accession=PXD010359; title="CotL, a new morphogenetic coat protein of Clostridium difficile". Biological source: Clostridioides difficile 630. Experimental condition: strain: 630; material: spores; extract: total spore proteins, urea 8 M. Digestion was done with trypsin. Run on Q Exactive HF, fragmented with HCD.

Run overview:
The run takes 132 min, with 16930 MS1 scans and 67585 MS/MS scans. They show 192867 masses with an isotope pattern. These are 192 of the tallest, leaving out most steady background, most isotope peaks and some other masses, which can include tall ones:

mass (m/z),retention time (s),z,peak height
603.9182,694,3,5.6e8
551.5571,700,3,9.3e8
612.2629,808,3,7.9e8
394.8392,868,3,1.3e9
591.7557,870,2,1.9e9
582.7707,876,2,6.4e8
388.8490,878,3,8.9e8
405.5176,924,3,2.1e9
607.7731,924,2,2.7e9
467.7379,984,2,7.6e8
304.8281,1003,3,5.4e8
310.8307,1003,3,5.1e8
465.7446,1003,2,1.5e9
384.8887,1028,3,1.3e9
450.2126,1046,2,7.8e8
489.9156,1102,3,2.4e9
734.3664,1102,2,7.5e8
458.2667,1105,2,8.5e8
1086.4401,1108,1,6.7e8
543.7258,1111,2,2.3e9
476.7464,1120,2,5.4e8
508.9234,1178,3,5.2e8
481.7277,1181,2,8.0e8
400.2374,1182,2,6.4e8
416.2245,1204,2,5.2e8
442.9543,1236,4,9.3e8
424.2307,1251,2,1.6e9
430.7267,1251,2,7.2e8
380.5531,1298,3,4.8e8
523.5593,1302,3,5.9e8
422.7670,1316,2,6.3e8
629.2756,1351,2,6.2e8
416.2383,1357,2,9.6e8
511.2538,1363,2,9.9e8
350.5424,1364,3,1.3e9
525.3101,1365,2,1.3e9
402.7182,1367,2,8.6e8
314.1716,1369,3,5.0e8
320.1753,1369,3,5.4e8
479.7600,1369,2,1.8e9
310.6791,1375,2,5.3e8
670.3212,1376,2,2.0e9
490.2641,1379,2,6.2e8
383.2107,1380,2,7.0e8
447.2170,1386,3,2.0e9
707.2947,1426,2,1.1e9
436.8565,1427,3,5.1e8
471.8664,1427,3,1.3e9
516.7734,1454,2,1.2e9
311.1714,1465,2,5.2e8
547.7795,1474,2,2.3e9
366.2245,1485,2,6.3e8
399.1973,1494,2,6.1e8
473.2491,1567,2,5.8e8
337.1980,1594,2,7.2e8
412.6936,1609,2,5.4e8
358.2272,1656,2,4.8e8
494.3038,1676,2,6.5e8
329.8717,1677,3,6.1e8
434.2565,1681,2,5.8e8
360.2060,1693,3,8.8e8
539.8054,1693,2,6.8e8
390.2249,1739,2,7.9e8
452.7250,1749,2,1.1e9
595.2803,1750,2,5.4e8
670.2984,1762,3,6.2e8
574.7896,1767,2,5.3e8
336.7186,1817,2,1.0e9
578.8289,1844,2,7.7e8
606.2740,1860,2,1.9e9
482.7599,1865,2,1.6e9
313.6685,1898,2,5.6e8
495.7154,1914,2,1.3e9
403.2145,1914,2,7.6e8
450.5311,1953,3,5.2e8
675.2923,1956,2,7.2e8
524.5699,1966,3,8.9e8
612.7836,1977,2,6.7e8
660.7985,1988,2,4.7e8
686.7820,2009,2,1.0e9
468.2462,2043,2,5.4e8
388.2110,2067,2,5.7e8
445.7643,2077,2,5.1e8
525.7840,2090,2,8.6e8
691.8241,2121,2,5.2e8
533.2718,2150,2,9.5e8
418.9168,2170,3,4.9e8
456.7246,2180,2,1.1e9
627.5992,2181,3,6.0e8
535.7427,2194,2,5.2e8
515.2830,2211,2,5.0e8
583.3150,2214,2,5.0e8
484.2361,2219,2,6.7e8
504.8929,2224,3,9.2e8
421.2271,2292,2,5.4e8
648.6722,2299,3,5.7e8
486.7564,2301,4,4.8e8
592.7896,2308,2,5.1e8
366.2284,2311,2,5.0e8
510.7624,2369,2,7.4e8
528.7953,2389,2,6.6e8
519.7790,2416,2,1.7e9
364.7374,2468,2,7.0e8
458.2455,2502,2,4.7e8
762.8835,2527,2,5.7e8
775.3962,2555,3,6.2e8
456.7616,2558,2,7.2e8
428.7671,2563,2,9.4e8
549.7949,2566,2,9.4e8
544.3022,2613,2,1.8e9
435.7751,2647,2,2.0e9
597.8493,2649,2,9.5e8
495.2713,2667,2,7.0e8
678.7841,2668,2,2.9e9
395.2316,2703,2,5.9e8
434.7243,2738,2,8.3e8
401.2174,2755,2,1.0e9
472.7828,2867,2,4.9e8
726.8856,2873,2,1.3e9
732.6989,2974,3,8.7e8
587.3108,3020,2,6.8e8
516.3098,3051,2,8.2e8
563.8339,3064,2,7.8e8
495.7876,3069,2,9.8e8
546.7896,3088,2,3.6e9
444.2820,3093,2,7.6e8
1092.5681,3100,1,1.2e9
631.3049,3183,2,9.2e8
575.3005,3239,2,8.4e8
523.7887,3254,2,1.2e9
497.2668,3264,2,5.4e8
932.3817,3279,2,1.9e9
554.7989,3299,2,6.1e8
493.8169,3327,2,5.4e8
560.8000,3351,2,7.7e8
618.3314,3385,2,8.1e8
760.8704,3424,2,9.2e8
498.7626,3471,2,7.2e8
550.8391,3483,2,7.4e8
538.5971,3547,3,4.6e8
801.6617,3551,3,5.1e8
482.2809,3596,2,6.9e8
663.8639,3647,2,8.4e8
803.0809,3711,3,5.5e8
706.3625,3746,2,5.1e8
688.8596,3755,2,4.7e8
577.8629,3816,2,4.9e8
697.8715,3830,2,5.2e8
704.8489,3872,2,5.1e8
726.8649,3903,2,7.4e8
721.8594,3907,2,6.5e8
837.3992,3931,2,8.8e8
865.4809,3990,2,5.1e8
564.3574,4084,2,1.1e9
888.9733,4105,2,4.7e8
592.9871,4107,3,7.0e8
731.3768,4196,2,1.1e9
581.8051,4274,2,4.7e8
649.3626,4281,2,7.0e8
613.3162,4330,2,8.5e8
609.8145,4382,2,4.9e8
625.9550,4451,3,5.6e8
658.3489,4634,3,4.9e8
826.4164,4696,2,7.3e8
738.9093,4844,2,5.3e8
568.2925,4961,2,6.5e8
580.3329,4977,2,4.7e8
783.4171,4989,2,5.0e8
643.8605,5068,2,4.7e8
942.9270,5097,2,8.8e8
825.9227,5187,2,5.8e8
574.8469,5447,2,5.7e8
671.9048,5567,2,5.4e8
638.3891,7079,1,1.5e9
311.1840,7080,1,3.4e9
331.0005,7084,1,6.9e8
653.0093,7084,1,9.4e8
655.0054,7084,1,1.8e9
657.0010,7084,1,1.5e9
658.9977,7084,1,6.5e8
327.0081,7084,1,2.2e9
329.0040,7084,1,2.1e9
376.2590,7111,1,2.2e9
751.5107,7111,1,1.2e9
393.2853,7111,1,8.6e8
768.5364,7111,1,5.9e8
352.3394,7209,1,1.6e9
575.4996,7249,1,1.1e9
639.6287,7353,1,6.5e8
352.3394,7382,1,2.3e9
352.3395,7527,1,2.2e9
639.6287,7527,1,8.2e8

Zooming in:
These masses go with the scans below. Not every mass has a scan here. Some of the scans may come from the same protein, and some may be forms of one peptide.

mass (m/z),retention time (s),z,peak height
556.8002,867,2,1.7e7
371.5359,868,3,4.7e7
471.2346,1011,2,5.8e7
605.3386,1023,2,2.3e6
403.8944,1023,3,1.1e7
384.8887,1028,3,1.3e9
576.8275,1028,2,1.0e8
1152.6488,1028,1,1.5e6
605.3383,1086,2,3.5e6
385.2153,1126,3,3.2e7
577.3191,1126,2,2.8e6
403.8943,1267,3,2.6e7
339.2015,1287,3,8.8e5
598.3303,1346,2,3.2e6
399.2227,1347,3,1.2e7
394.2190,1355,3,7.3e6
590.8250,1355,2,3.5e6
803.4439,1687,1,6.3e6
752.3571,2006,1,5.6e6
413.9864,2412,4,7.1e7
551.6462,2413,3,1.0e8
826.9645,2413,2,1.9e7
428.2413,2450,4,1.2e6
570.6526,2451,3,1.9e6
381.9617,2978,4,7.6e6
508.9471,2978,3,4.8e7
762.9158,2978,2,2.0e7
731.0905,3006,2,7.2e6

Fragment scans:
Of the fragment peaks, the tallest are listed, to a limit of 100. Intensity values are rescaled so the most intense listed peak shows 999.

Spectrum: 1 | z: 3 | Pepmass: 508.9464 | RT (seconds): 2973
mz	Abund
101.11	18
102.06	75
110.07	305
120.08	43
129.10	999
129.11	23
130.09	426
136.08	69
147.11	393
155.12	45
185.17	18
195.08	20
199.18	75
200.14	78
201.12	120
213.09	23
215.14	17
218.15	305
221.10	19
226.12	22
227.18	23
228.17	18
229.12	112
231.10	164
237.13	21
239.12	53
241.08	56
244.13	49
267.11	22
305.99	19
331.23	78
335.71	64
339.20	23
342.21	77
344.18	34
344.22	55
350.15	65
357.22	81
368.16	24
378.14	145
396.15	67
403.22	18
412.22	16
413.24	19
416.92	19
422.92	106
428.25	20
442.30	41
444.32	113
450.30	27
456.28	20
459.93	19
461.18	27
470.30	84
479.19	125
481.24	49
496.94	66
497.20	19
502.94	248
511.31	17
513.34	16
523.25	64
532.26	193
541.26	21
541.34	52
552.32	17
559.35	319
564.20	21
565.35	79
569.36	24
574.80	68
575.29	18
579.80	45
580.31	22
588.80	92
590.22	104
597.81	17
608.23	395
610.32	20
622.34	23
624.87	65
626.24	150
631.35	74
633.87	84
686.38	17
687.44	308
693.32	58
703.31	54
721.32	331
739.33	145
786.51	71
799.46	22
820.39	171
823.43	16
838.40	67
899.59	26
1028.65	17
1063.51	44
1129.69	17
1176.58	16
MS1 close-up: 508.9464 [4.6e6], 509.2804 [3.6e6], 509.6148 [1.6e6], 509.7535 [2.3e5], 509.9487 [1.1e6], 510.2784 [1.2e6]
Likeliest peptide: EEHTELVKDLIAK
Chance of being right: 0.99
Not ruled out: none found
Protein: (R)-2-hydroxyisocaproyl-CoA dehydratase beta subunit (hadC, Q5U923)
Peak identities: imm(K) at 101.11 | a1 at 102.06 | imm(H) at 110.07 | y1-H2O at 129.10 | y1-NH3 at 130.09 | y1 at 147.11 | internal LI-CO at 199.18 | y2-H2O at 200.14 | y2-NH3 at 201.12 | y2 at 218.15 | internal HT-H2O at 221.10 | internal LI at 227.18 | internal DL at 229.12 | a2 at 231.10 | internal HT at 239.12 | b2-H2O at 241.08 | internal KD at 244.13 | internal EH at 267.11 | y3 at 331.23 | y6-NH3++ at 335.71 | internal ELV at 342.21 | internal TEL at 344.18 | y6++ at 344.22 | internal KDL at 357.22 | a3 at 368.16 | b3-H2O at 378.14 | b3 at 396.15 | internal DLIA at 413.24 | y11+++ at 422.92 | y4 at 444.32 | y8++ at 450.30 | internal LVKD at 456.28 | internal ELVK at 470.30 | b4-H2O at 479.19 | internal HTEL at 481.24 | b4 at 497.20 | p-H2O+++ at 502.94 | b9-H2O++ at 532.26 | b9++ at 541.26 | y5-H2O at 541.34 | y5 at 559.35 | y10++ at 565.35 | b10-H2O++ at 588.80 | b10++ at 597.81 | b5-H2O at 608.23 | y11-H2O++ at 624.87 | b5 at 626.24 | y11++ at 633.87 | y6 at 687.44 | b6-H2O at 721.32 | b6 at 739.33 | y7 at 786.51 | b7-H2O at 820.39 | b7 at 838.40 | y8 at 899.59 | y9 at 1028.65 | b9-H2O at 1063.51 | y10 at 1129.69 | b10-H2O at 1176.58

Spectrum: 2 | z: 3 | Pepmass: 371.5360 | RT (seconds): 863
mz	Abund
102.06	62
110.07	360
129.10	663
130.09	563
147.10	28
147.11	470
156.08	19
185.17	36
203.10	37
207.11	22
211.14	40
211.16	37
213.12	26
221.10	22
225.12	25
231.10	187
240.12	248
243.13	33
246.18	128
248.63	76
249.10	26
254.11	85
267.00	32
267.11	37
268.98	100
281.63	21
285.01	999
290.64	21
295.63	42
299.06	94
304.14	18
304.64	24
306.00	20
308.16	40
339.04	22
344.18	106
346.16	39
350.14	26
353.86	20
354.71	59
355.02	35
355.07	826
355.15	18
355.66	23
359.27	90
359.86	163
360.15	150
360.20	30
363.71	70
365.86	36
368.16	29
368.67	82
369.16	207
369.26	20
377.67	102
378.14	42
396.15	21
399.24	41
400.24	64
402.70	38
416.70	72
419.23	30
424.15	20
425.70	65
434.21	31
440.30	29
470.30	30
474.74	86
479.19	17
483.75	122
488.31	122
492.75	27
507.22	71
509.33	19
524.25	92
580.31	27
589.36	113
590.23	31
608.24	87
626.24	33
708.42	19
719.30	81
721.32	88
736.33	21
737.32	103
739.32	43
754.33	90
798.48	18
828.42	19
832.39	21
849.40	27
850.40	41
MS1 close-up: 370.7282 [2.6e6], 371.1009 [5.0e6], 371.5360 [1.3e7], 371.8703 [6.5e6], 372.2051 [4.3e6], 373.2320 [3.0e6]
Likeliest peptide: KEEHTELVK
Chance of being right: 0.99
Not ruled out: none found
Protein: (R)-2-hydroxyisocaproyl-CoA dehydratase beta subunit (hadC, Q5U923)
Peak identities: imm(E) at 102.06 | imm(H) at 110.07 | y1-H2O at 129.10 | y1-NH3 at 130.09 | y1 at 147.11 | y2 at 246.18 | b4-NH3++ at 254.11 | b5-H2O++ at 304.14 | b5-NH3++ at 304.64 | internal TEL at 344.18 | y6-H2O++ at 354.71 | y3 at 359.27 | y6++ at 363.71 | p-NH3+++ at 365.86 | internal EHT at 368.16 | b6-H2O++ at 368.67 | b6-NH3++ at 369.16 | b6++ at 377.67 | internal EEH-H2O at 378.14 | internal EEH at 396.15 | y7-H2O++ at 419.23 | b7-NH3++ at 425.70 | b7++ at 434.21 | y4-H2O at 470.30 | b8-H2O++ at 474.74 | b8++ at 483.75 | y4 at 488.31 | y8++ at 492.75 | b4-NH3 at 507.22 | b4 at 524.25 | y5 at 589.36 | b6-H2O at 736.33 | b6-NH3 at 737.32 | b6 at 754.33 | b7-NH3 at 850.40

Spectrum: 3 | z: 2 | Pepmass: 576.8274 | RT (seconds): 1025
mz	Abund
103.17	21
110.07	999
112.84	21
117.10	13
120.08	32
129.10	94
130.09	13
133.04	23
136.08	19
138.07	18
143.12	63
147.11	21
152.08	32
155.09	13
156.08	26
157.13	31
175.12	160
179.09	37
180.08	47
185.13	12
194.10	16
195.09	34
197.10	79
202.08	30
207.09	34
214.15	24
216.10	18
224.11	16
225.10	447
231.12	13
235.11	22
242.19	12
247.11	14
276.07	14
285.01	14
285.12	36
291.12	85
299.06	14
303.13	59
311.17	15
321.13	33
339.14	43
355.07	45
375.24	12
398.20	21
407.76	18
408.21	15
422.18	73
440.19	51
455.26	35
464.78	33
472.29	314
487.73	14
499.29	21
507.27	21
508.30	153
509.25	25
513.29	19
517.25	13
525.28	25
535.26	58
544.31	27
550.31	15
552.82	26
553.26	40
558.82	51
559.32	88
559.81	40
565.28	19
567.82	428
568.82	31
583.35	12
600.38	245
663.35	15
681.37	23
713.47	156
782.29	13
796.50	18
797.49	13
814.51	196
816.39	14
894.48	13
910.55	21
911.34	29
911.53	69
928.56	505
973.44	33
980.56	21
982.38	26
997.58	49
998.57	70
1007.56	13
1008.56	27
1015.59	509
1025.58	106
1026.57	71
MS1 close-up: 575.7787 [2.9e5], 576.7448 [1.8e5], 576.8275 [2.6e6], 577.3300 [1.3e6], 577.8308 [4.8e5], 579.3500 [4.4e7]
Likeliest peptide: HSNTIKPSIR
Chance of being right: 0.99
Not ruled out: none found
Protein: (R)-2-hydroxyisocaproyl-CoA dehydratase beta subunit (hadC, Q5U923)
Peak identities: imm(H) at 110.07 | y1 at 175.12 | a2 at 197.10 | internal SN at 202.08 | b2-H2O at 207.09 | internal NT at 216.10 | b2 at 225.10 | internal IK at 242.19 | b3-H2O at 321.13 | b3 at 339.14 | y3 at 375.24 | y7++ at 407.76 | b4-H2O at 422.18 | b4 at 440.19 | y4-NH3 at 455.26 | y8++ at 464.78 | y4 at 472.29 | y9-H2O++ at 499.29 | y9++ at 508.30 | b5-H2O at 535.26 | p-H2O++ at 567.82 | y5-NH3 at 583.35 | y5 at 600.38 | b6-H2O at 663.35 | b6 at 681.37 | y6 at 713.47 | y7-H2O at 796.50 | y7-NH3 at 797.49 | y7 at 814.51 | y8-H2O at 910.55 | y8-NH3 at 911.53 | y8 at 928.56 | y9-H2O at 997.58 | y9-NH3 at 998.57 | y9 at 1015.59

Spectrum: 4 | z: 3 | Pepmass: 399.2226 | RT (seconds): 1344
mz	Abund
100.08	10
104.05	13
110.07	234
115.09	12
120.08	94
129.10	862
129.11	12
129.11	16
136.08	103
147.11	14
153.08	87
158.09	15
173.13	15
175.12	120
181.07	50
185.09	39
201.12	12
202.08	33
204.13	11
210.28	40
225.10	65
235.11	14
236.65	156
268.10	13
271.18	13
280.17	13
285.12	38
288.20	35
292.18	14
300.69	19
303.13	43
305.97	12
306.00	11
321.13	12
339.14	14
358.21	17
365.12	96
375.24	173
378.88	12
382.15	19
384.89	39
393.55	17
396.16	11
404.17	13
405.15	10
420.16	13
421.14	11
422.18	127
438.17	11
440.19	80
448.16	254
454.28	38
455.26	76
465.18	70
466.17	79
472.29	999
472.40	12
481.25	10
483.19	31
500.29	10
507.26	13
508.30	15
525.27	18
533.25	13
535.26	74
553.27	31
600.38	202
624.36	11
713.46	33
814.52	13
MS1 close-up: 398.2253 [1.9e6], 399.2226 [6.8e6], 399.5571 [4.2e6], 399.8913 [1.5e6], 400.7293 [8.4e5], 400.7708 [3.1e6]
Relative to scan 3, the neutral mass is about 43.01 Da heavier. Recurring here: scan 3's y1, y3, y4, y5, y6, y7 and y9++. Shifted by that mass: scan 3's b2 to 268.10, b3 to 382.15, b4 to 483.19.
Likeliest peptide: [Carbamyl]-HSNTIKPSIR
Chance of being right: 0.90
Not ruled out: none found
Protein: (R)-2-hydroxyisocaproyl-CoA dehydratase beta subunit (hadC, Q5U923)
Peak identities: imm(H) at 110.07 | imm(R) at 129.11 | a1 at 153.08 | y1-NH3 at 158.09 | internal SI-CO at 173.13 | y1 at 175.12 | b1 at 181.07 | internal PS at 185.09 | internal SI at 201.12 | internal SN at 202.08 | y4++ at 236.65 | b2 at 268.10 | y2-NH3 at 271.18 | internal SNT-H2O at 285.12 | y2 at 288.20 | y5-NH3++ at 292.18 | y5++ at 300.69 | internal SNT at 303.13 | y3-NH3 at 358.21 | b3-NH3 at 365.12 | y3 at 375.24 | b3 at 382.15 | p-NH3+++ at 393.55 | y4-H2O at 454.28 | y4-NH3 at 455.26 | b4-H2O at 465.18 | b4-NH3 at 466.17 | y4 at 472.29 | b4 at 483.19 | y9++ at 508.30 | y5 at 600.38 | y6 at 713.46 | y7 at 814.52

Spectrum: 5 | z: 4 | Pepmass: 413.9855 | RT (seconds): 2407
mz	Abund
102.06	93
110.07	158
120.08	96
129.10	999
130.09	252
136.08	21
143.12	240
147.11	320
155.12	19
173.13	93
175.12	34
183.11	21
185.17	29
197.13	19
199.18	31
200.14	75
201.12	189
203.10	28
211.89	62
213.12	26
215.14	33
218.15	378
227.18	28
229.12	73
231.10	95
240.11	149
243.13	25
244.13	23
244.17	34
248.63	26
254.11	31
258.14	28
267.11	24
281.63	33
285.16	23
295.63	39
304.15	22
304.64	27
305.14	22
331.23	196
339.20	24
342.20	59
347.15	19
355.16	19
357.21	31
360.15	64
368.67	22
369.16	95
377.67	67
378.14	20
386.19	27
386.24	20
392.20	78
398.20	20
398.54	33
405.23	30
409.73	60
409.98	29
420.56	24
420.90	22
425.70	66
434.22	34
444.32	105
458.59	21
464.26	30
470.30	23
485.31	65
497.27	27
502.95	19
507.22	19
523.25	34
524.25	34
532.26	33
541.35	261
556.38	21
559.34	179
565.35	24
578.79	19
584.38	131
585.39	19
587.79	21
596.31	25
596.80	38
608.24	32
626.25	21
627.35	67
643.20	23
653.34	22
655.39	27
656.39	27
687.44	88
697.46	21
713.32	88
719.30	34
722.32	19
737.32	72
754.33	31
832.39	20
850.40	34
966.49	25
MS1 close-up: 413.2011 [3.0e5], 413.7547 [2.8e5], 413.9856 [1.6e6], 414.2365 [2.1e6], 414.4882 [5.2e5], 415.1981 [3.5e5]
Compared with scan 1, this peptide measures about 128.10 Da heavier. Recurring here: that scan's y1, y2, y3, y4, y5, y6 and y10++. Moved by the same mass: scan 1's b3 to 524.25 (b4 here), b5 to 754.33 (b6 here), b7 to 966.49 (b8 here).
Likeliest peptide: KEEHTELVKDLIAK
Chance of being right: 0.99
Not ruled out: none found
Protein: (R)-2-hydroxyisocaproyl-CoA dehydratase beta subunit (hadC, Q5U923)
Peak identities: imm(E) at 102.06 | imm(H) at 110.07 | y1-H2O at 129.10 | y1-NH3 at 130.09 | y1 at 147.11 | internal LI-CO at 199.18 | y2-H2O at 200.14 | y2-NH3 at 201.12 | internal TE-CO at 203.10 | internal EL-CO at 215.14 | y2 at 218.15 | internal LI at 227.18 | internal DL at 229.12 | internal TE at 231.10 | internal EL at 243.13 | internal KD at 244.13 | b4-NH3++ at 254.11 | b2 at 258.14 | internal EH at 267.11 | b5-H2O++ at 304.15 | b5-NH3++ at 304.64 | y3 at 331.23 | internal ELV at 342.20 | internal KDL at 357.21 | b6-H2O++ at 368.67 | b6-NH3++ at 369.16 | b6++ at 377.67 | p-NH3++++ at 409.73 | p-NH3++++ M+1 at 409.98 | b7-NH3++ at 425.70 | b7++ at 434.22 | y4 at 444.32 | internal ELVK at 470.30 | b13+++ at 502.95 | b4-NH3 at 507.22 | b4 at 524.25 | y5 at 559.34 | y10++ at 565.35 | b10-H2O++ at 596.31 | b10-NH3++ at 596.80 | b11-NH3++ at 653.34 | y6 at 687.44 | b6-NH3 at 737.32 | b6 at 754.33 | b7-NH3 at 850.40 | b8 at 966.49

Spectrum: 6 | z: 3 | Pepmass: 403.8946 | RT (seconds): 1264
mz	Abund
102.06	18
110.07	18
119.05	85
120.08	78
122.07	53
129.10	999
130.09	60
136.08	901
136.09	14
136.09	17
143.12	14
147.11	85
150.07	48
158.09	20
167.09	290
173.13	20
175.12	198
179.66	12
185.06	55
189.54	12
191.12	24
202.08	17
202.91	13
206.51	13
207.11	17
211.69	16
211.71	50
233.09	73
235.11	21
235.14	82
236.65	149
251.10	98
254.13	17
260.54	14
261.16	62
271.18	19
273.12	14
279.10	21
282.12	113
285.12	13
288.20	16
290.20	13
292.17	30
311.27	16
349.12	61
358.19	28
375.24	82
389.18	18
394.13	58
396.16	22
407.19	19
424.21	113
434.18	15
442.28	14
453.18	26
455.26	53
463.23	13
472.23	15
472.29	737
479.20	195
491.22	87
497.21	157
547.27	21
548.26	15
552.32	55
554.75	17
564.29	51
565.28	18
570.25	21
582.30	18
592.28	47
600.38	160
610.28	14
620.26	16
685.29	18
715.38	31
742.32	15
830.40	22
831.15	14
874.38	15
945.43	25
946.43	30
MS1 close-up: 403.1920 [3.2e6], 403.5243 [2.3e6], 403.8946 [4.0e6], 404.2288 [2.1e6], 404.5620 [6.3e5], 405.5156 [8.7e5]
Likeliest peptide: H[Carbamidomethyl]SNTIKPSIR
Chance of being right: 0.35
Not ruled out: [Carbamidomethyl]-HSNTIKPSIR (0.35); something unlisted (0.30)
Same sequence; the site is what is uncertain.
Protein: (R)-2-hydroxyisocaproyl-CoA dehydratase beta subunit (hadC, Q5U923), if the peptide is right
Peak identities (top candidate): imm(H) at 110.07 | y1-NH3 at 158.09 | a1 at 167.09 | y1 at 175.12 | y4++ at 236.65 | a2 at 254.13 | y2-NH3 at 271.18 | b2 at 282.12 | y2 at 288.20 | y3 at 375.24 | b3 at 396.16 | y4-NH3 at 455.26 | y4 at 472.29 | b4-H2O at 479.20 | b4 at 497.21 | b5-H2O at 592.28 | y5 at 600.38

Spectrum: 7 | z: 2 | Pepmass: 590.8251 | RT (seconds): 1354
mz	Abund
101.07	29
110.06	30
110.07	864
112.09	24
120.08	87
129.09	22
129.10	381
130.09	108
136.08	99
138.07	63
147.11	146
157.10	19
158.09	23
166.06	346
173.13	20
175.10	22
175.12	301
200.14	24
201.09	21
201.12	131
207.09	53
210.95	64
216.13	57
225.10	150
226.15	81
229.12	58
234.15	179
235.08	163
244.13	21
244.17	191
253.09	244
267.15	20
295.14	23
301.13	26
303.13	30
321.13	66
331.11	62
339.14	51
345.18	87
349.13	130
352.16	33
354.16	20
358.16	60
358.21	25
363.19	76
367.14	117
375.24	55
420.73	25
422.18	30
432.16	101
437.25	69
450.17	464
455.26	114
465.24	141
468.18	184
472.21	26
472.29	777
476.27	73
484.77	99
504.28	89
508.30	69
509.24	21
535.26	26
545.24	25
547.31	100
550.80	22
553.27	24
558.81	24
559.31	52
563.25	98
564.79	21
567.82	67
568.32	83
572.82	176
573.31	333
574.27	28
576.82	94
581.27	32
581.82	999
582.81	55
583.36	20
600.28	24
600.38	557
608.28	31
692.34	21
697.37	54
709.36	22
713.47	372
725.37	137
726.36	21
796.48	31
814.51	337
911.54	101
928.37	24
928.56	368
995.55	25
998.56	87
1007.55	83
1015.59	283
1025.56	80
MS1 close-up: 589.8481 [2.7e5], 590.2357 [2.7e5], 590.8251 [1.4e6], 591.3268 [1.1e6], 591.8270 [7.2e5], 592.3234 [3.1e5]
Compared with scan 3, this peptide measures about 28.00 Da heavier. Recurring here: that scan's y3, y4, y5, y6, y7, y8, y9 and y9++. Moved by the same mass: that scan's b2 to 253.09, b3 to 367.14, b4 to 468.18, b6 to 709.36.
Likeliest peptide: [Formyl]-HSNTIKPSIR
Chance of being right: 0.90
Not ruled out: none found
Protein: (R)-2-hydroxyisocaproyl-CoA dehydratase beta subunit (hadC, Q5U923)
Peak identities: imm(H) at 110.07 | imm(R-NH3) at 112.09 | a1 at 138.07 | y1-NH3 at 158.09 | b1 at 166.06 | internal SI-CO at 173.13 | y1 at 175.12 | internal SI at 201.12 | a2 at 225.10 | internal KP at 226.15 | b2-H2O at 235.08 | b2 at 253.09 | a3 at 339.14 | b3-H2O at 349.13 | y3-NH3 at 358.21 | b3 at 367.14 | y3 at 375.24 | b4-H2O at 450.17 | y4-NH3 at 455.26 | b4 at 468.18 | y4 at 472.29 | y9++ at 508.30 | a5 at 553.27 | b5-H2O at 563.25 | b5 at 581.27 | p-H2O++ at 581.82 | y5-NH3 at 583.36 | y5 at 600.38 | b6-NH3 at 692.34 | b6 at 709.36 | y6 at 713.47 | y7 at 814.51 | y8-NH3 at 911.54 | y8 at 928.56 | y9-NH3 at 998.56 | y9 at 1015.59

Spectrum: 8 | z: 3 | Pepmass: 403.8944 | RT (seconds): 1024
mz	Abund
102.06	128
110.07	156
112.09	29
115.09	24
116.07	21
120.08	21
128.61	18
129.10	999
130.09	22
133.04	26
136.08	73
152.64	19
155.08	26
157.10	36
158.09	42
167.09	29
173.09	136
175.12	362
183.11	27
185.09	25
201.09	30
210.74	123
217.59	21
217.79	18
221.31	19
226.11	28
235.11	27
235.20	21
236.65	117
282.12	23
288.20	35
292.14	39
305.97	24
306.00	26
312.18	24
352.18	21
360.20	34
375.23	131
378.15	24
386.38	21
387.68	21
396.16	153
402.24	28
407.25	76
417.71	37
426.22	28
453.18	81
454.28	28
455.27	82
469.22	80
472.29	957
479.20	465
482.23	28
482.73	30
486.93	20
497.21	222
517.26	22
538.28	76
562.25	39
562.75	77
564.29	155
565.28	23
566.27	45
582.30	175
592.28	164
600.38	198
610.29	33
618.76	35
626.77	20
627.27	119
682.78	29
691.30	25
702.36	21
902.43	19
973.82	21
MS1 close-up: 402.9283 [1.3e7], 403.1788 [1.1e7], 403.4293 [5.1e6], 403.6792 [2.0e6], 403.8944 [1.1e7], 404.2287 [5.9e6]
Compared with scan 3, the neutral mass is about 57.02 Da heavier. Recurring here: that scan's y1, y3, y4 and y5. Moved by the same mass: scan 3's b2 to 282.12, b3 to 396.16, b4 to 497.21.
Likeliest peptide: [Carbamidomethyl]-HSNTIKPSIR
Chance of being right: 0.70
Not ruled out: something unlisted (0.30)
Protein: (R)-2-hydroxyisocaproyl-CoA dehydratase beta subunit (hadC, Q5U923), if the peptide is right
Peak identities: imm(H) at 110.07 | imm(R-NH3) at 112.09 | internal PS-CO at 157.10 | y1-NH3 at 158.09 | a1 at 167.09 | y1 at 175.12 | internal PS at 185.09 | y4++ at 236.65 | b2 at 282.12 | y2 at 288.20 | y3 at 375.23 | b3-H2O at 378.15 | b3 at 396.16 | y4-H2O at 454.28 | y4-NH3 at 455.27 | a4 at 469.22 | y4 at 472.29 | b4-H2O at 479.20 | b4 at 497.21 | a5 at 582.30 | b5-H2O at 592.28 | y5 at 600.38 | b5 at 610.29

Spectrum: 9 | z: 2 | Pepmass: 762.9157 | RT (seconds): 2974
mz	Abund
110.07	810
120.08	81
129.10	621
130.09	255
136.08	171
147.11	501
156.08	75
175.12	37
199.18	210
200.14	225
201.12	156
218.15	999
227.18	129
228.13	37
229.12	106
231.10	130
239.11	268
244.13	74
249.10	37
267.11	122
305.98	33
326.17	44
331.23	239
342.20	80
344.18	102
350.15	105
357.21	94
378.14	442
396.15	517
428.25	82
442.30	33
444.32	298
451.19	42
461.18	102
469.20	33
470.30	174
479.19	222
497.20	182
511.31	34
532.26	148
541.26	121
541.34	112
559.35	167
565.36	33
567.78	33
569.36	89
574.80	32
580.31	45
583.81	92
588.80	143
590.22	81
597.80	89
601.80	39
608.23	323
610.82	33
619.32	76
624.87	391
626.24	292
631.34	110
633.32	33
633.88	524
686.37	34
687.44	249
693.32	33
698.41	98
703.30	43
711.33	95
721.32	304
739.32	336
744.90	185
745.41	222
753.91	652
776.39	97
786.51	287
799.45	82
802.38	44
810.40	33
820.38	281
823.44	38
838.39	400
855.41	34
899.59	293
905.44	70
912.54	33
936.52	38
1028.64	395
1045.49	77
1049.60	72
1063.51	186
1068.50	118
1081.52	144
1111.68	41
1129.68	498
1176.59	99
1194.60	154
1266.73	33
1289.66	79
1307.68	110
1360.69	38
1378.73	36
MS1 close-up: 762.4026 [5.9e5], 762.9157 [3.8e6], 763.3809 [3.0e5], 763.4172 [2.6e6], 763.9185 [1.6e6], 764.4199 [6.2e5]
Same neutral mass as scan 1, in a different charge state and at about the same time. Shared peaks include scan 1's y4, y5, y6, y7, y8, y9, y10 and y11++.
Likeliest peptide: EEHTELVKDLIAK
Chance of being right: 0.99
Not ruled out: none found
Protein: (R)-2-hydroxyisocaproyl-CoA dehydratase beta subunit (hadC, Q5U923)
Peak identities: imm(H) at 110.07 | y1-H2O at 129.10 | y1-NH3 at 130.09 | y1 at 147.11 | internal LI-CO at 199.18 | y2-H2O at 200.14 | y2-NH3 at 201.12 | y2 at 218.15 | internal LI at 227.18 | internal DL at 229.12 | a2 at 231.10 | internal HT at 239.11 | internal KD at 244.13 | internal EH-H2O at 249.10 | internal EH at 267.11 | internal TEL-H2O at 326.17 | y3 at 331.23 | internal ELV at 342.20 | internal TEL at 344.18 | internal KDL at 357.21 | b3-H2O at 378.14 | b3 at 396.15 | y4 at 444.32 | a4 at 469.20 | internal ELVK at 470.30 | b4-H2O at 479.19 | b4 at 497.20 | b9-H2O++ at 532.26 | b9++ at 541.26 | y5-H2O at 541.34 | y5 at 559.35 | b10-H2O++ at 588.80 | b10++ at 597.80 | b5-H2O at 608.23 | y11-H2O++ at 624.87 | b5 at 626.24 | y11++ at 633.88 | y6 at 687.44 | a6 at 711.33 | b6-H2O at 721.32 | b6 at 739.32 | p-H2O++ at 753.91 | y7 at 786.51 | a7 at 810.40 | b7-H2O at 820.38 | b7 at 838.39 | y8 at 899.59 | y9 at 1028.64 | b9-H2O at 1063.51 | b9 at 1081.52 | y10-H2O at 1111.68 | y10 at 1129.68 | b10-H2O at 1176.59 | b10 at 1194.60 | b11 at 1307.68 | b12 at 1378.73

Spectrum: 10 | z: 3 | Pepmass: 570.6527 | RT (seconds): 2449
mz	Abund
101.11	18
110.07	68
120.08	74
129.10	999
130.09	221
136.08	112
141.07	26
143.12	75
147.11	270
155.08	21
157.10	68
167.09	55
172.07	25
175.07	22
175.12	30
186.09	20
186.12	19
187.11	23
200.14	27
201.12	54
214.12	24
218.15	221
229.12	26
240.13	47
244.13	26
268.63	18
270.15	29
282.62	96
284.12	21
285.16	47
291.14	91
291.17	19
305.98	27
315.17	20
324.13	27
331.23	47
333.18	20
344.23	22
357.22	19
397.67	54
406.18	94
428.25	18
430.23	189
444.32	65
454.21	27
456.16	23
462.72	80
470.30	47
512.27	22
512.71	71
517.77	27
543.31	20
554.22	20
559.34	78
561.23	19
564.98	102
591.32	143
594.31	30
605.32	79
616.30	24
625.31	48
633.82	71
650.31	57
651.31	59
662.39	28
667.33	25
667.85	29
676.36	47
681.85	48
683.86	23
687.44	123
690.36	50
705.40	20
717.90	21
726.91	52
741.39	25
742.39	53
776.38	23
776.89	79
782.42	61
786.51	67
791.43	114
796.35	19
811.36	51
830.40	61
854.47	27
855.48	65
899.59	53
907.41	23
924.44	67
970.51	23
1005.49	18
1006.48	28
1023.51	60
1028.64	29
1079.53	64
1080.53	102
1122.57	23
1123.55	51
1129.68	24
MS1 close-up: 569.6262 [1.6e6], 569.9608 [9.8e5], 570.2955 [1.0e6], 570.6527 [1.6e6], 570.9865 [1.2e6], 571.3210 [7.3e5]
Relative to scan 5, the neutral mass is about 57.02 Da heavier. Shared peaks include that scan's y1, y2, y3, y4, y5 and y6. Moved by the same mass, divided by the ion's charge: scan 5's b6 to 811.36, b6++ to 406.18, b7++ to 462.72, b8 to 1023.51.
Likeliest peptide: KEEH[Carbamidomethyl]TELVKDLIAK
Chance of being right: 0.85
Not ruled out: something unlisted (0.15)
Protein: (R)-2-hydroxyisocaproyl-CoA dehydratase beta subunit (hadC, Q5U923)
Peak identities: a1 at 101.11 | imm(H) at 110.07 | y1-H2O at 129.10 | y1-NH3 at 130.09 | y1 at 147.11 | y2-H2O at 200.14 | y2-NH3 at 201.12 | y2 at 218.15 | internal DL at 229.12 | b2-H2O at 240.13 | internal KD at 244.13 | b4-NH3++ at 282.62 | b4++ at 291.14 | internal EH[Carbamidomethyl] at 324.13 | y3 at 331.23 | y6++ at 344.23 | internal KDL at 357.22 | b6-NH3++ at 397.67 | b6++ at 406.18 | y4 at 444.32 | b7-NH3++ at 454.21 | b7++ at 462.72 | internal ELVK at 470.30 | internal EEH[Carbamidomethyl]T at 554.22 | y5 at 559.34 | p-NH3+++ at 564.98 | b10-NH3++ at 625.31 | b10++ at 633.82 | y11++ at 662.39 | b11-NH3++ at 681.85 | y6 at 687.44 | b11++ at 690.36 | y12-H2O++ at 717.90 | y12++ at 726.91 | b13++ at 782.42 | y7 at 786.51 | y13++ at 791.43 | b6 at 811.36 | p++ at 855.48 | y8 at 899.59 | b7-NH3 at 907.41 | b7 at 924.44 | b8-H2O at 1005.49 | b8-NH3 at 1006.48 | b8 at 1023.51 | y9 at 1028.64 | y10 at 1129.68

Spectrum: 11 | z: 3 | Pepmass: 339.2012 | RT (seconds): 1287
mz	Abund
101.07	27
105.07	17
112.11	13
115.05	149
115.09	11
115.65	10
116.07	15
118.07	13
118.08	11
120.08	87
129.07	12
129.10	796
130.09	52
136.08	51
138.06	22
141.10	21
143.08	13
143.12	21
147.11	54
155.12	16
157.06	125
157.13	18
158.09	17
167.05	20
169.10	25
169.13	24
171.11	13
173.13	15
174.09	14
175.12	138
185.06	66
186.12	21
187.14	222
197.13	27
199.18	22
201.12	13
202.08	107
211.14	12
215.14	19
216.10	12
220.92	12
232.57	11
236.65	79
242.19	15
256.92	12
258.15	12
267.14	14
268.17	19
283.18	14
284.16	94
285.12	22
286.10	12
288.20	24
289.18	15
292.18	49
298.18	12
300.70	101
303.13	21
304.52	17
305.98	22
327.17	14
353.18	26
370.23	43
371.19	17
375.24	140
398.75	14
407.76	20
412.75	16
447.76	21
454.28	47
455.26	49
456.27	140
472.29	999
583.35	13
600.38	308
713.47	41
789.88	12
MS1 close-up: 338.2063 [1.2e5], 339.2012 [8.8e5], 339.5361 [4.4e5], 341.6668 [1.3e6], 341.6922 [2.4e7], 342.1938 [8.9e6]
Against scan 3, the neutral mass is about 137.06 Da lighter. Shared peaks include scan 3's y1, y3, y4, y5, y6 and y7++. Shifted by that mass: that scan's b3 to 202.08 (b2 here), b4 to 303.13 (b3 here).
Likeliest peptide: SNTIKPSIR
Chance of being right: 0.99
Not ruled out: none found
Protein: (R)-2-hydroxyisocaproyl-CoA dehydratase beta subunit (hadC, Q5U923)
Peak identities: y1-NH3 at 158.09 | internal SI-CO at 173.13 | a2 at 174.09 | y1 at 175.12 | b2-NH3 at 185.06 | internal TI-CO at 187.14 | internal TI-H2O at 197.13 | internal SI at 201.12 | b2 at 202.08 | internal TI at 215.14 | internal NT at 216.10 | y4++ at 236.65 | internal IK at 242.19 | b3-H2O at 285.12 | b3-NH3 at 286.10 | y2 at 288.20 | y5-NH3++ at 292.18 | internal PSI at 298.18 | y5++ at 300.70 | b3 at 303.13 | y3 at 375.24 | y7++ at 407.76 | y4-H2O at 454.28 | y4-NH3 at 455.26 | y8-NH3++ at 456.27 | y4 at 472.29 | y5-NH3 at 583.35 | y5 at 600.38 | y6 at 713.47

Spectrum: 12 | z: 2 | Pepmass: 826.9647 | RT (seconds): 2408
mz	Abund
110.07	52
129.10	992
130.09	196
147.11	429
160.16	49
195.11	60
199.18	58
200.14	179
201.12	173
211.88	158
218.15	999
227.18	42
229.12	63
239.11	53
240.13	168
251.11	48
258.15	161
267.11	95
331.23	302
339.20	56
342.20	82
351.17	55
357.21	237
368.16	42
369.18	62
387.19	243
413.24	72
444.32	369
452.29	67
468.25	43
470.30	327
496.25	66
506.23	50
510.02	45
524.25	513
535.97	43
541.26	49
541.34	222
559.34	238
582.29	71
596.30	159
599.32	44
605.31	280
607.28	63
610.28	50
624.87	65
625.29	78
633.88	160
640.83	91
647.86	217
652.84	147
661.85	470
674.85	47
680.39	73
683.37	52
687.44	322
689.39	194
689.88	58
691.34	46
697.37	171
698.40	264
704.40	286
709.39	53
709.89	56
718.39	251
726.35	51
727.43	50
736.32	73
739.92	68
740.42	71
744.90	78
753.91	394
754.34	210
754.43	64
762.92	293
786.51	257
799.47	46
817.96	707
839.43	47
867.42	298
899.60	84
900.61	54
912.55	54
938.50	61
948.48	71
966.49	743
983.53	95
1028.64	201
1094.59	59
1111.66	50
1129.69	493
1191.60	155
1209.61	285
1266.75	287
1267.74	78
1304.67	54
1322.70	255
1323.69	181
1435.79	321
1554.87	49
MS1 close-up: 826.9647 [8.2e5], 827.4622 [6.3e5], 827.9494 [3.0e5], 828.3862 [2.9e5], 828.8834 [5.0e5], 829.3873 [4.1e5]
Same neutral mass as scan 5, at another charge and at about the same time. Recurring here: scan 5's b6, b8, y1, y2, y3, y4, y5 and y6.
Likeliest peptide: KEEHTELVKDLIAK
Chance of being right: 0.99
Not ruled out: none found
Protein: (R)-2-hydroxyisocaproyl-CoA dehydratase beta subunit (hadC, Q5U923)
Peak identities: imm(H) at 110.07 | y1-H2O at 129.10 | y1-NH3 at 130.09 | y1 at 147.11 | internal LI-CO at 199.18 | y2-H2O at 200.14 | y2-NH3 at 201.12 | y2 at 218.15 | internal LI at 227.18 | internal DL at 229.12 | internal HT at 239.11 | b2-H2O at 240.13 | b2 at 258.15 | internal EH at 267.11 | y3 at 331.23 | internal ELV at 342.20 | internal KDL at 357.21 | internal EHT at 368.16 | b3-H2O at 369.18 | b3 at 387.19 | internal DLIA at 413.24 | y4 at 444.32 | internal ELVK at 470.30 | a4 at 496.25 | b4-H2O at 506.23 | b4 at 524.25 | y5-H2O at 541.34 | y5 at 559.34 | b10-H2O++ at 596.30 | b10++ at 605.31 | b5-H2O at 607.28 | y11-H2O++ at 624.87 | b5 at 625.29 | y11++ at 633.88 | b11-H2O++ at 652.84 | b11++ at 661.85 | y6 at 687.44 | y12-H2O++ at 689.39 | y12-NH3++ at 689.88 | y12++ at 698.40 | b12-H2O++ at 709.39 | b12-H2O++ M+1 at 709.89 | b12++ at 718.39 | b6-H2O at 736.32 | b13-H2O++ at 744.90 | b13++ at 753.91 | b6 at 754.34 | y13++ at 762.92 | y7 at 786.51 | p-H2O++ at 817.96 | a7 at 839.43 | b7 at 867.42 | y8 at 899.60 | a8 at 938.50 | b8-H2O at 948.48 | b8 at 966.49 | y9 at 1028.64 | b9 at 1094.59 | y10-H2O at 1111.66 | y10 at 1129.69 | b10-H2O at 1191.60 | b10 at 1209.61 | y11 at 1266.75 | b11 at 1322.70 | b12 at 1435.79

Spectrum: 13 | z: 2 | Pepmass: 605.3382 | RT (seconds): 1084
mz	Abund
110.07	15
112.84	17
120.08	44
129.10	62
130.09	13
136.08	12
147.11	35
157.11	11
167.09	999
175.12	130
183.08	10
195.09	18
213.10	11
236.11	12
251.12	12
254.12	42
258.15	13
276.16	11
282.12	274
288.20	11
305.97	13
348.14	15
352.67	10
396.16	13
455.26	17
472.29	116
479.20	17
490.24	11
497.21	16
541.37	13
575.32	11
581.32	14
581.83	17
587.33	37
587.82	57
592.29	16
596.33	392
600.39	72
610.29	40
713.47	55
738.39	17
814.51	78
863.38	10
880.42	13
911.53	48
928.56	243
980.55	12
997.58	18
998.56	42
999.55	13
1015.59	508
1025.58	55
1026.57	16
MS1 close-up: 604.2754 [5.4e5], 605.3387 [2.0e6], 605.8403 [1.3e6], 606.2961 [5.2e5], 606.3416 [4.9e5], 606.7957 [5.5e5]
Compared with scan 3, the neutral mass is about 57.02 Da heavier. Shared peaks include that scan's y1, y4, y5, y6, y7, y8 and y9. Moved by the same mass: that scan's b2 to 282.12, b3 to 396.16, b4 to 497.21, b6 to 738.39.
Likeliest peptide: H[Carbamidomethyl]SNTIKPSIR
Chance of being right: 0.80
Not ruled out: [Carbamidomethyl]-HSNTIKPSIR (0.05)
Same sequence; the site is what is uncertain.
Protein: (R)-2-hydroxyisocaproyl-CoA dehydratase beta subunit (hadC, Q5U923)
Peak identities (top candidate): imm(H) at 110.07 | y1-H2O at 157.11 | a1 at 167.09 | y1 at 175.12 | a2 at 254.12 | b2 at 282.12 | y2 at 288.20 | b3 at 396.16 | y4-NH3 at 455.26 | y4 at 472.29 | b4-H2O at 479.20 | b4 at 497.21 | b5-H2O at 592.29 | p-H2O++ at 596.33 | y5 at 600.39 | b5 at 610.29 | y6 at 713.47 | b6 at 738.39 | y7 at 814.51 | y8-NH3 at 911.53 | y8 at 928.56 | y9-H2O at 997.58 | y9-NH3 at 998.56 | y9 at 1015.59

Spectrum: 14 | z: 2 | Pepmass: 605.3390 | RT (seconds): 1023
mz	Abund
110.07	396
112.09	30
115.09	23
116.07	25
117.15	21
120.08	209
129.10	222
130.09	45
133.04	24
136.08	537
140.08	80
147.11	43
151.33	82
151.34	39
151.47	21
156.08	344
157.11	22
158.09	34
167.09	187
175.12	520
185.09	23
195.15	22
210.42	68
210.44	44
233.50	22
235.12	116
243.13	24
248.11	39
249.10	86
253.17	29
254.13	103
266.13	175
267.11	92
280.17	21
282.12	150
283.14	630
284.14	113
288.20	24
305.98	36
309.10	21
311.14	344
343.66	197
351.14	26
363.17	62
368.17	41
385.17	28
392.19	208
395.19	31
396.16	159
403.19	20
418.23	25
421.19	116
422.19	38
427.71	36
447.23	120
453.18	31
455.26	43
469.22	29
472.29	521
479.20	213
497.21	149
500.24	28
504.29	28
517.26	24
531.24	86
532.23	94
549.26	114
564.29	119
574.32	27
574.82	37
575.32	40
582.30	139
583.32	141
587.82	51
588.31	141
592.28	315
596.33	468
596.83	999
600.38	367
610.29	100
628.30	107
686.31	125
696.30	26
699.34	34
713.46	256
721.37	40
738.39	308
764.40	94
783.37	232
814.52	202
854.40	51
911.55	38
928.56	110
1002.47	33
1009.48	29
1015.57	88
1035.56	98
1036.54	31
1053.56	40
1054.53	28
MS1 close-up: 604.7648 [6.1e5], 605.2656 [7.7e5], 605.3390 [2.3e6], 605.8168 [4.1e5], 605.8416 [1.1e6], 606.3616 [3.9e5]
Against scan 3, this peptide measures about 57.02 Da heavier. The peaks in common include that scan's y1, y4, y5, y6, y7, y8 and y9. Shifted by that mass: scan 3's b2 to 282.12, b3 to 396.16, b4 to 497.21, b6 to 738.39.
Likeliest peptide: [Carbamidomethyl]-HSNTIKPSIR
Chance of being right: 0.65
Not ruled out: H[Carbamidomethyl]SNTIKPSIR (0.25)
Same sequence; the site is what is uncertain.
Protein: (R)-2-hydroxyisocaproyl-CoA dehydratase beta subunit (hadC, Q5U923)
Peak identities (top candidate): imm(H) at 110.07 | imm(R-NH3) at 112.09 | y1-H2O at 157.11 | y1-NH3 at 158.09 | a1 at 167.09 | y1 at 175.12 | internal PS at 185.09 | a2 at 254.13 | b2 at 282.12 | y2 at 288.20 | a3 at 368.17 | b3 at 396.16 | b7++ at 418.23 | y4-NH3 at 455.26 | y4 at 472.29 | b4-H2O at 479.20 | b4 at 497.21 | a5 at 582.30 | b5-H2O at 592.28 | p-H2O++ at 596.33 | p-NH3++ at 596.83 | y5 at 600.38 | b5 at 610.29 | y6 at 713.46 | b6-NH3 at 721.37 | b6 at 738.39 | y7 at 814.52 | y8-NH3 at 911.55 | y8 at 928.56 | y9 at 1015.57 | b9 at 1035.56

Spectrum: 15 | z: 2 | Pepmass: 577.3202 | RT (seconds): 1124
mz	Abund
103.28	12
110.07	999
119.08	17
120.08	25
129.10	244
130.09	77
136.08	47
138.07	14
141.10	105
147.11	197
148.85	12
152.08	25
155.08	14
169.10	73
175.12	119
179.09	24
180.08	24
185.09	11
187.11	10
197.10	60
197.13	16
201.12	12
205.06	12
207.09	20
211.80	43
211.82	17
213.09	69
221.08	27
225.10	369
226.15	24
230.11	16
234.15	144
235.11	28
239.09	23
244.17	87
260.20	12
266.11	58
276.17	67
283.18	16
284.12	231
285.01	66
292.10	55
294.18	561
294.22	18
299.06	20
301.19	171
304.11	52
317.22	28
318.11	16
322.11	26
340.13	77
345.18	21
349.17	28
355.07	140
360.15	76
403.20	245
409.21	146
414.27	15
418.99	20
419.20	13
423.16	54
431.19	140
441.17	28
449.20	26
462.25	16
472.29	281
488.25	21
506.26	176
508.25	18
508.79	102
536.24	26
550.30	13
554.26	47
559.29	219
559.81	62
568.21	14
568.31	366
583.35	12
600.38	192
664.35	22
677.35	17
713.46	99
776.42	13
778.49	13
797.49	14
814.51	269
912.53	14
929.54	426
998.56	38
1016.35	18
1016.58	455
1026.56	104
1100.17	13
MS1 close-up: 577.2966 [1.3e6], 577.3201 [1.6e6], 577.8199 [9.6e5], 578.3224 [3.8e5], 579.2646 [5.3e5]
Compared with scan 3, this peptide measures about 0.99 Da heavier. The peaks in common include scan 3's b2, y1, y4, y5, y6 and y7. Moved by the same mass, divided by the ion's charge: scan 3's b3 to 340.13, b4 to 441.17, y8 to 929.54, y9 to 1016.58, y9++ to 508.79.
Likeliest peptide: HSN[Deamidated]TIKPSIR
Chance of being right: 0.99
Not ruled out: none found
Protein: (R)-2-hydroxyisocaproyl-CoA dehydratase beta subunit (hadC, Q5U923)
Peak identities: imm(H) at 110.07 | y1 at 175.12 | internal PS at 185.09 | a2 at 197.10 | internal SI at 201.12 | b2-H2O at 207.09 | b2 at 225.10 | internal KP at 226.15 | b3-H2O at 322.11 | b3 at 340.13 | b4-H2O at 423.16 | b4 at 441.17 | y4 at 472.29 | y9++ at 508.79 | b5-H2O at 536.24 | b5 at 554.26 | p-H2O++ at 568.31 | y5-NH3 at 583.35 | y5 at 600.38 | b6-H2O at 664.35 | y6 at 713.46 | y7-NH3 at 797.49 | y7 at 814.51 | y8 at 929.54 | y9-H2O at 998.56 | y9 at 1016.58

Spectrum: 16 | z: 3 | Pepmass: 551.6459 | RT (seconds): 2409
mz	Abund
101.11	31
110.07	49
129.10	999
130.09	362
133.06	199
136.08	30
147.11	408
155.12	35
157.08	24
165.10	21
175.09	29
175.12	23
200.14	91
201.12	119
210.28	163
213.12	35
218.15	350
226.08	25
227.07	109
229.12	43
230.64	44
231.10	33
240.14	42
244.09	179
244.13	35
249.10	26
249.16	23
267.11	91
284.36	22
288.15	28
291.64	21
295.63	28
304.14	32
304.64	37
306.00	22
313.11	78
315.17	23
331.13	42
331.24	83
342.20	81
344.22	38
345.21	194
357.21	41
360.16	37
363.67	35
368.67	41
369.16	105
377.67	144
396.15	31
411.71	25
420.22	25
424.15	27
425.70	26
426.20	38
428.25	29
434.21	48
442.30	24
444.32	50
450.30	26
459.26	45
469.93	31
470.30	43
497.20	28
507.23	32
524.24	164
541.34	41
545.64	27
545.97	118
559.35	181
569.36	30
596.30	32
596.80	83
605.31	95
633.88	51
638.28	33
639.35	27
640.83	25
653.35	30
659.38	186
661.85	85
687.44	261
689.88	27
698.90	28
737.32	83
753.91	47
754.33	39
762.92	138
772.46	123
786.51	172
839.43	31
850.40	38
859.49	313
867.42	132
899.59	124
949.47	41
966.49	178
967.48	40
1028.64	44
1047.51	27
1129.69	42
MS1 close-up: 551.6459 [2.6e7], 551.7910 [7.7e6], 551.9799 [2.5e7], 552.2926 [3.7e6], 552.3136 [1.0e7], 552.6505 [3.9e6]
The same neutral mass as scan 12, at another charge and at about the same time. The peaks in common include that scan's y5, y6, y7, y8, y9, y10, y11++ and y13++.
Likeliest peptide: KEEHTELVKDLIAK
Chance of being right: 0.99
Not ruled out: none found
Protein: (R)-2-hydroxyisocaproyl-CoA dehydratase beta subunit (hadC, Q5U923)
Peak identities: a1 at 101.11 | imm(H) at 110.07 | y1-H2O at 129.10 | y1-NH3 at 130.09 | y1 at 147.11 | y2-H2O at 200.14 | y2-NH3 at 201.12 | y2 at 218.15 | internal DL at 229.12 | internal TE at 231.10 | b2-H2O at 240.14 | internal KD at 244.13 | internal EH-H2O at 249.10 | internal EH at 267.11 | b5-H2O++ at 304.14 | b5-NH3++ at 304.64 | y3 at 331.24 | internal ELV at 342.20 | y6++ at 344.22 | internal KDL at 357.21 | b6-H2O++ at 368.67 | b6-NH3++ at 369.16 | b6++ at 377.67 | internal EEH at 396.15 | b7-NH3++ at 425.70 | b7++ at 434.21 | y4 at 444.32 | y8++ at 450.30 | internal ELVK at 470.30 | internal EEHT at 497.20 | b4-NH3 at 507.23 | b4 at 524.24 | y5-H2O at 541.34 | p-H2O+++ at 545.64 | p-NH3+++ at 545.97 | y5 at 559.35 | b10-H2O++ at 596.30 | b10-NH3++ at 596.80 | b10++ at 605.31 | y11++ at 633.88 | b11-NH3++ at 653.35 | b11++ at 661.85 | y6 at 687.44 | y12-NH3++ at 689.88 | b6-NH3 at 737.32 | b13++ at 753.91 | b6 at 754.33 | y13++ at 762.92 | y7 at 786.51 | a7 at 839.43 | b7-NH3 at 850.40 | b7 at 867.42 | y8 at 899.59 | b8-NH3 at 949.47 | b8 at 966.49 | y9 at 1028.64 | y10 at 1129.69
Probably co-isolated: DQSLSLNPTK [z=2] - b2 at 244.09 | b3 at 331.13 | y3 at 345.21 | y4 at 459.26 | y6 at 659.38 | y7 at 772.46 | y8 at 859.49

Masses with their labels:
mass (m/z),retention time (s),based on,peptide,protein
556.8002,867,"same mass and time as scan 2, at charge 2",KEEHTELVK,hadC
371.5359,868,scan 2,KEEHTELVK,hadC
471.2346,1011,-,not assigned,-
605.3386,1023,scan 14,[Carbamidomethyl]-HSNTIKPSIR (site uncertain),hadC
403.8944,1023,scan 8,[Carbamidomethyl]-HSNTIKPSIR (uncertain),"hadC, if the peptide is right"
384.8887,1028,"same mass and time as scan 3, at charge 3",HSNTIKPSIR,hadC
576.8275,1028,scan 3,HSNTIKPSIR,hadC
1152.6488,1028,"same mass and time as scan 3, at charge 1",HSNTIKPSIR,hadC
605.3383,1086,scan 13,H[Carbamidomethyl]SNTIKPSIR (site uncertain),hadC
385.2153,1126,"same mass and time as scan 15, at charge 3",HSN[Deamidated]TIKPSIR,hadC
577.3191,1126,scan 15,HSN[Deamidated]TIKPSIR,hadC
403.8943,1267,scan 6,H[Carbamidomethyl]SNTIKPSIR (only a guess),"hadC, if the peptide is right"
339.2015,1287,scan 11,SNTIKPSIR,hadC
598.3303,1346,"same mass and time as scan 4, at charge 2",[Carbamyl]-HSNTIKPSIR,hadC
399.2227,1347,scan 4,[Carbamyl]-HSNTIKPSIR,hadC
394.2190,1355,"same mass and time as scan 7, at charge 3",[Formyl]-HSNTIKPSIR,hadC
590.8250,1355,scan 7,[Formyl]-HSNTIKPSIR,hadC
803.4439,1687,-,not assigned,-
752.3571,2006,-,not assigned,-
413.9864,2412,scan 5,KEEHTELVKDLIAK,hadC
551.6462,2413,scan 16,KEEHTELVKDLIAK,hadC
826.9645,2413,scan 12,KEEHTELVKDLIAK,hadC
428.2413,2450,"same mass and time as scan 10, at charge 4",KEEH[Carbamidomethyl]TELVKDLIAK,hadC
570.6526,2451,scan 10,KEEH[Carbamidomethyl]TELVKDLIAK,hadC
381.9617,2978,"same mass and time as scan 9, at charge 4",EEHTELVKDLIAK,hadC
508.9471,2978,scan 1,EEHTELVKDLIAK,hadC
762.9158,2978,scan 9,EEHTELVKDLIAK,hadC
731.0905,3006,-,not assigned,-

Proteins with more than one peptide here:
- Scans 1, 2, 3, 4, 5, 7, 9, 10, 11, 12, 13, 14, 15 and 16: 5 peptides of (R)-2-hydroxyisocaproyl-CoA dehydratase beta subunit (hadC, Q5U923). These scans cover residues 184-193 and 205-218 of its 375 residues. Scans 6 and 8 may belong here too.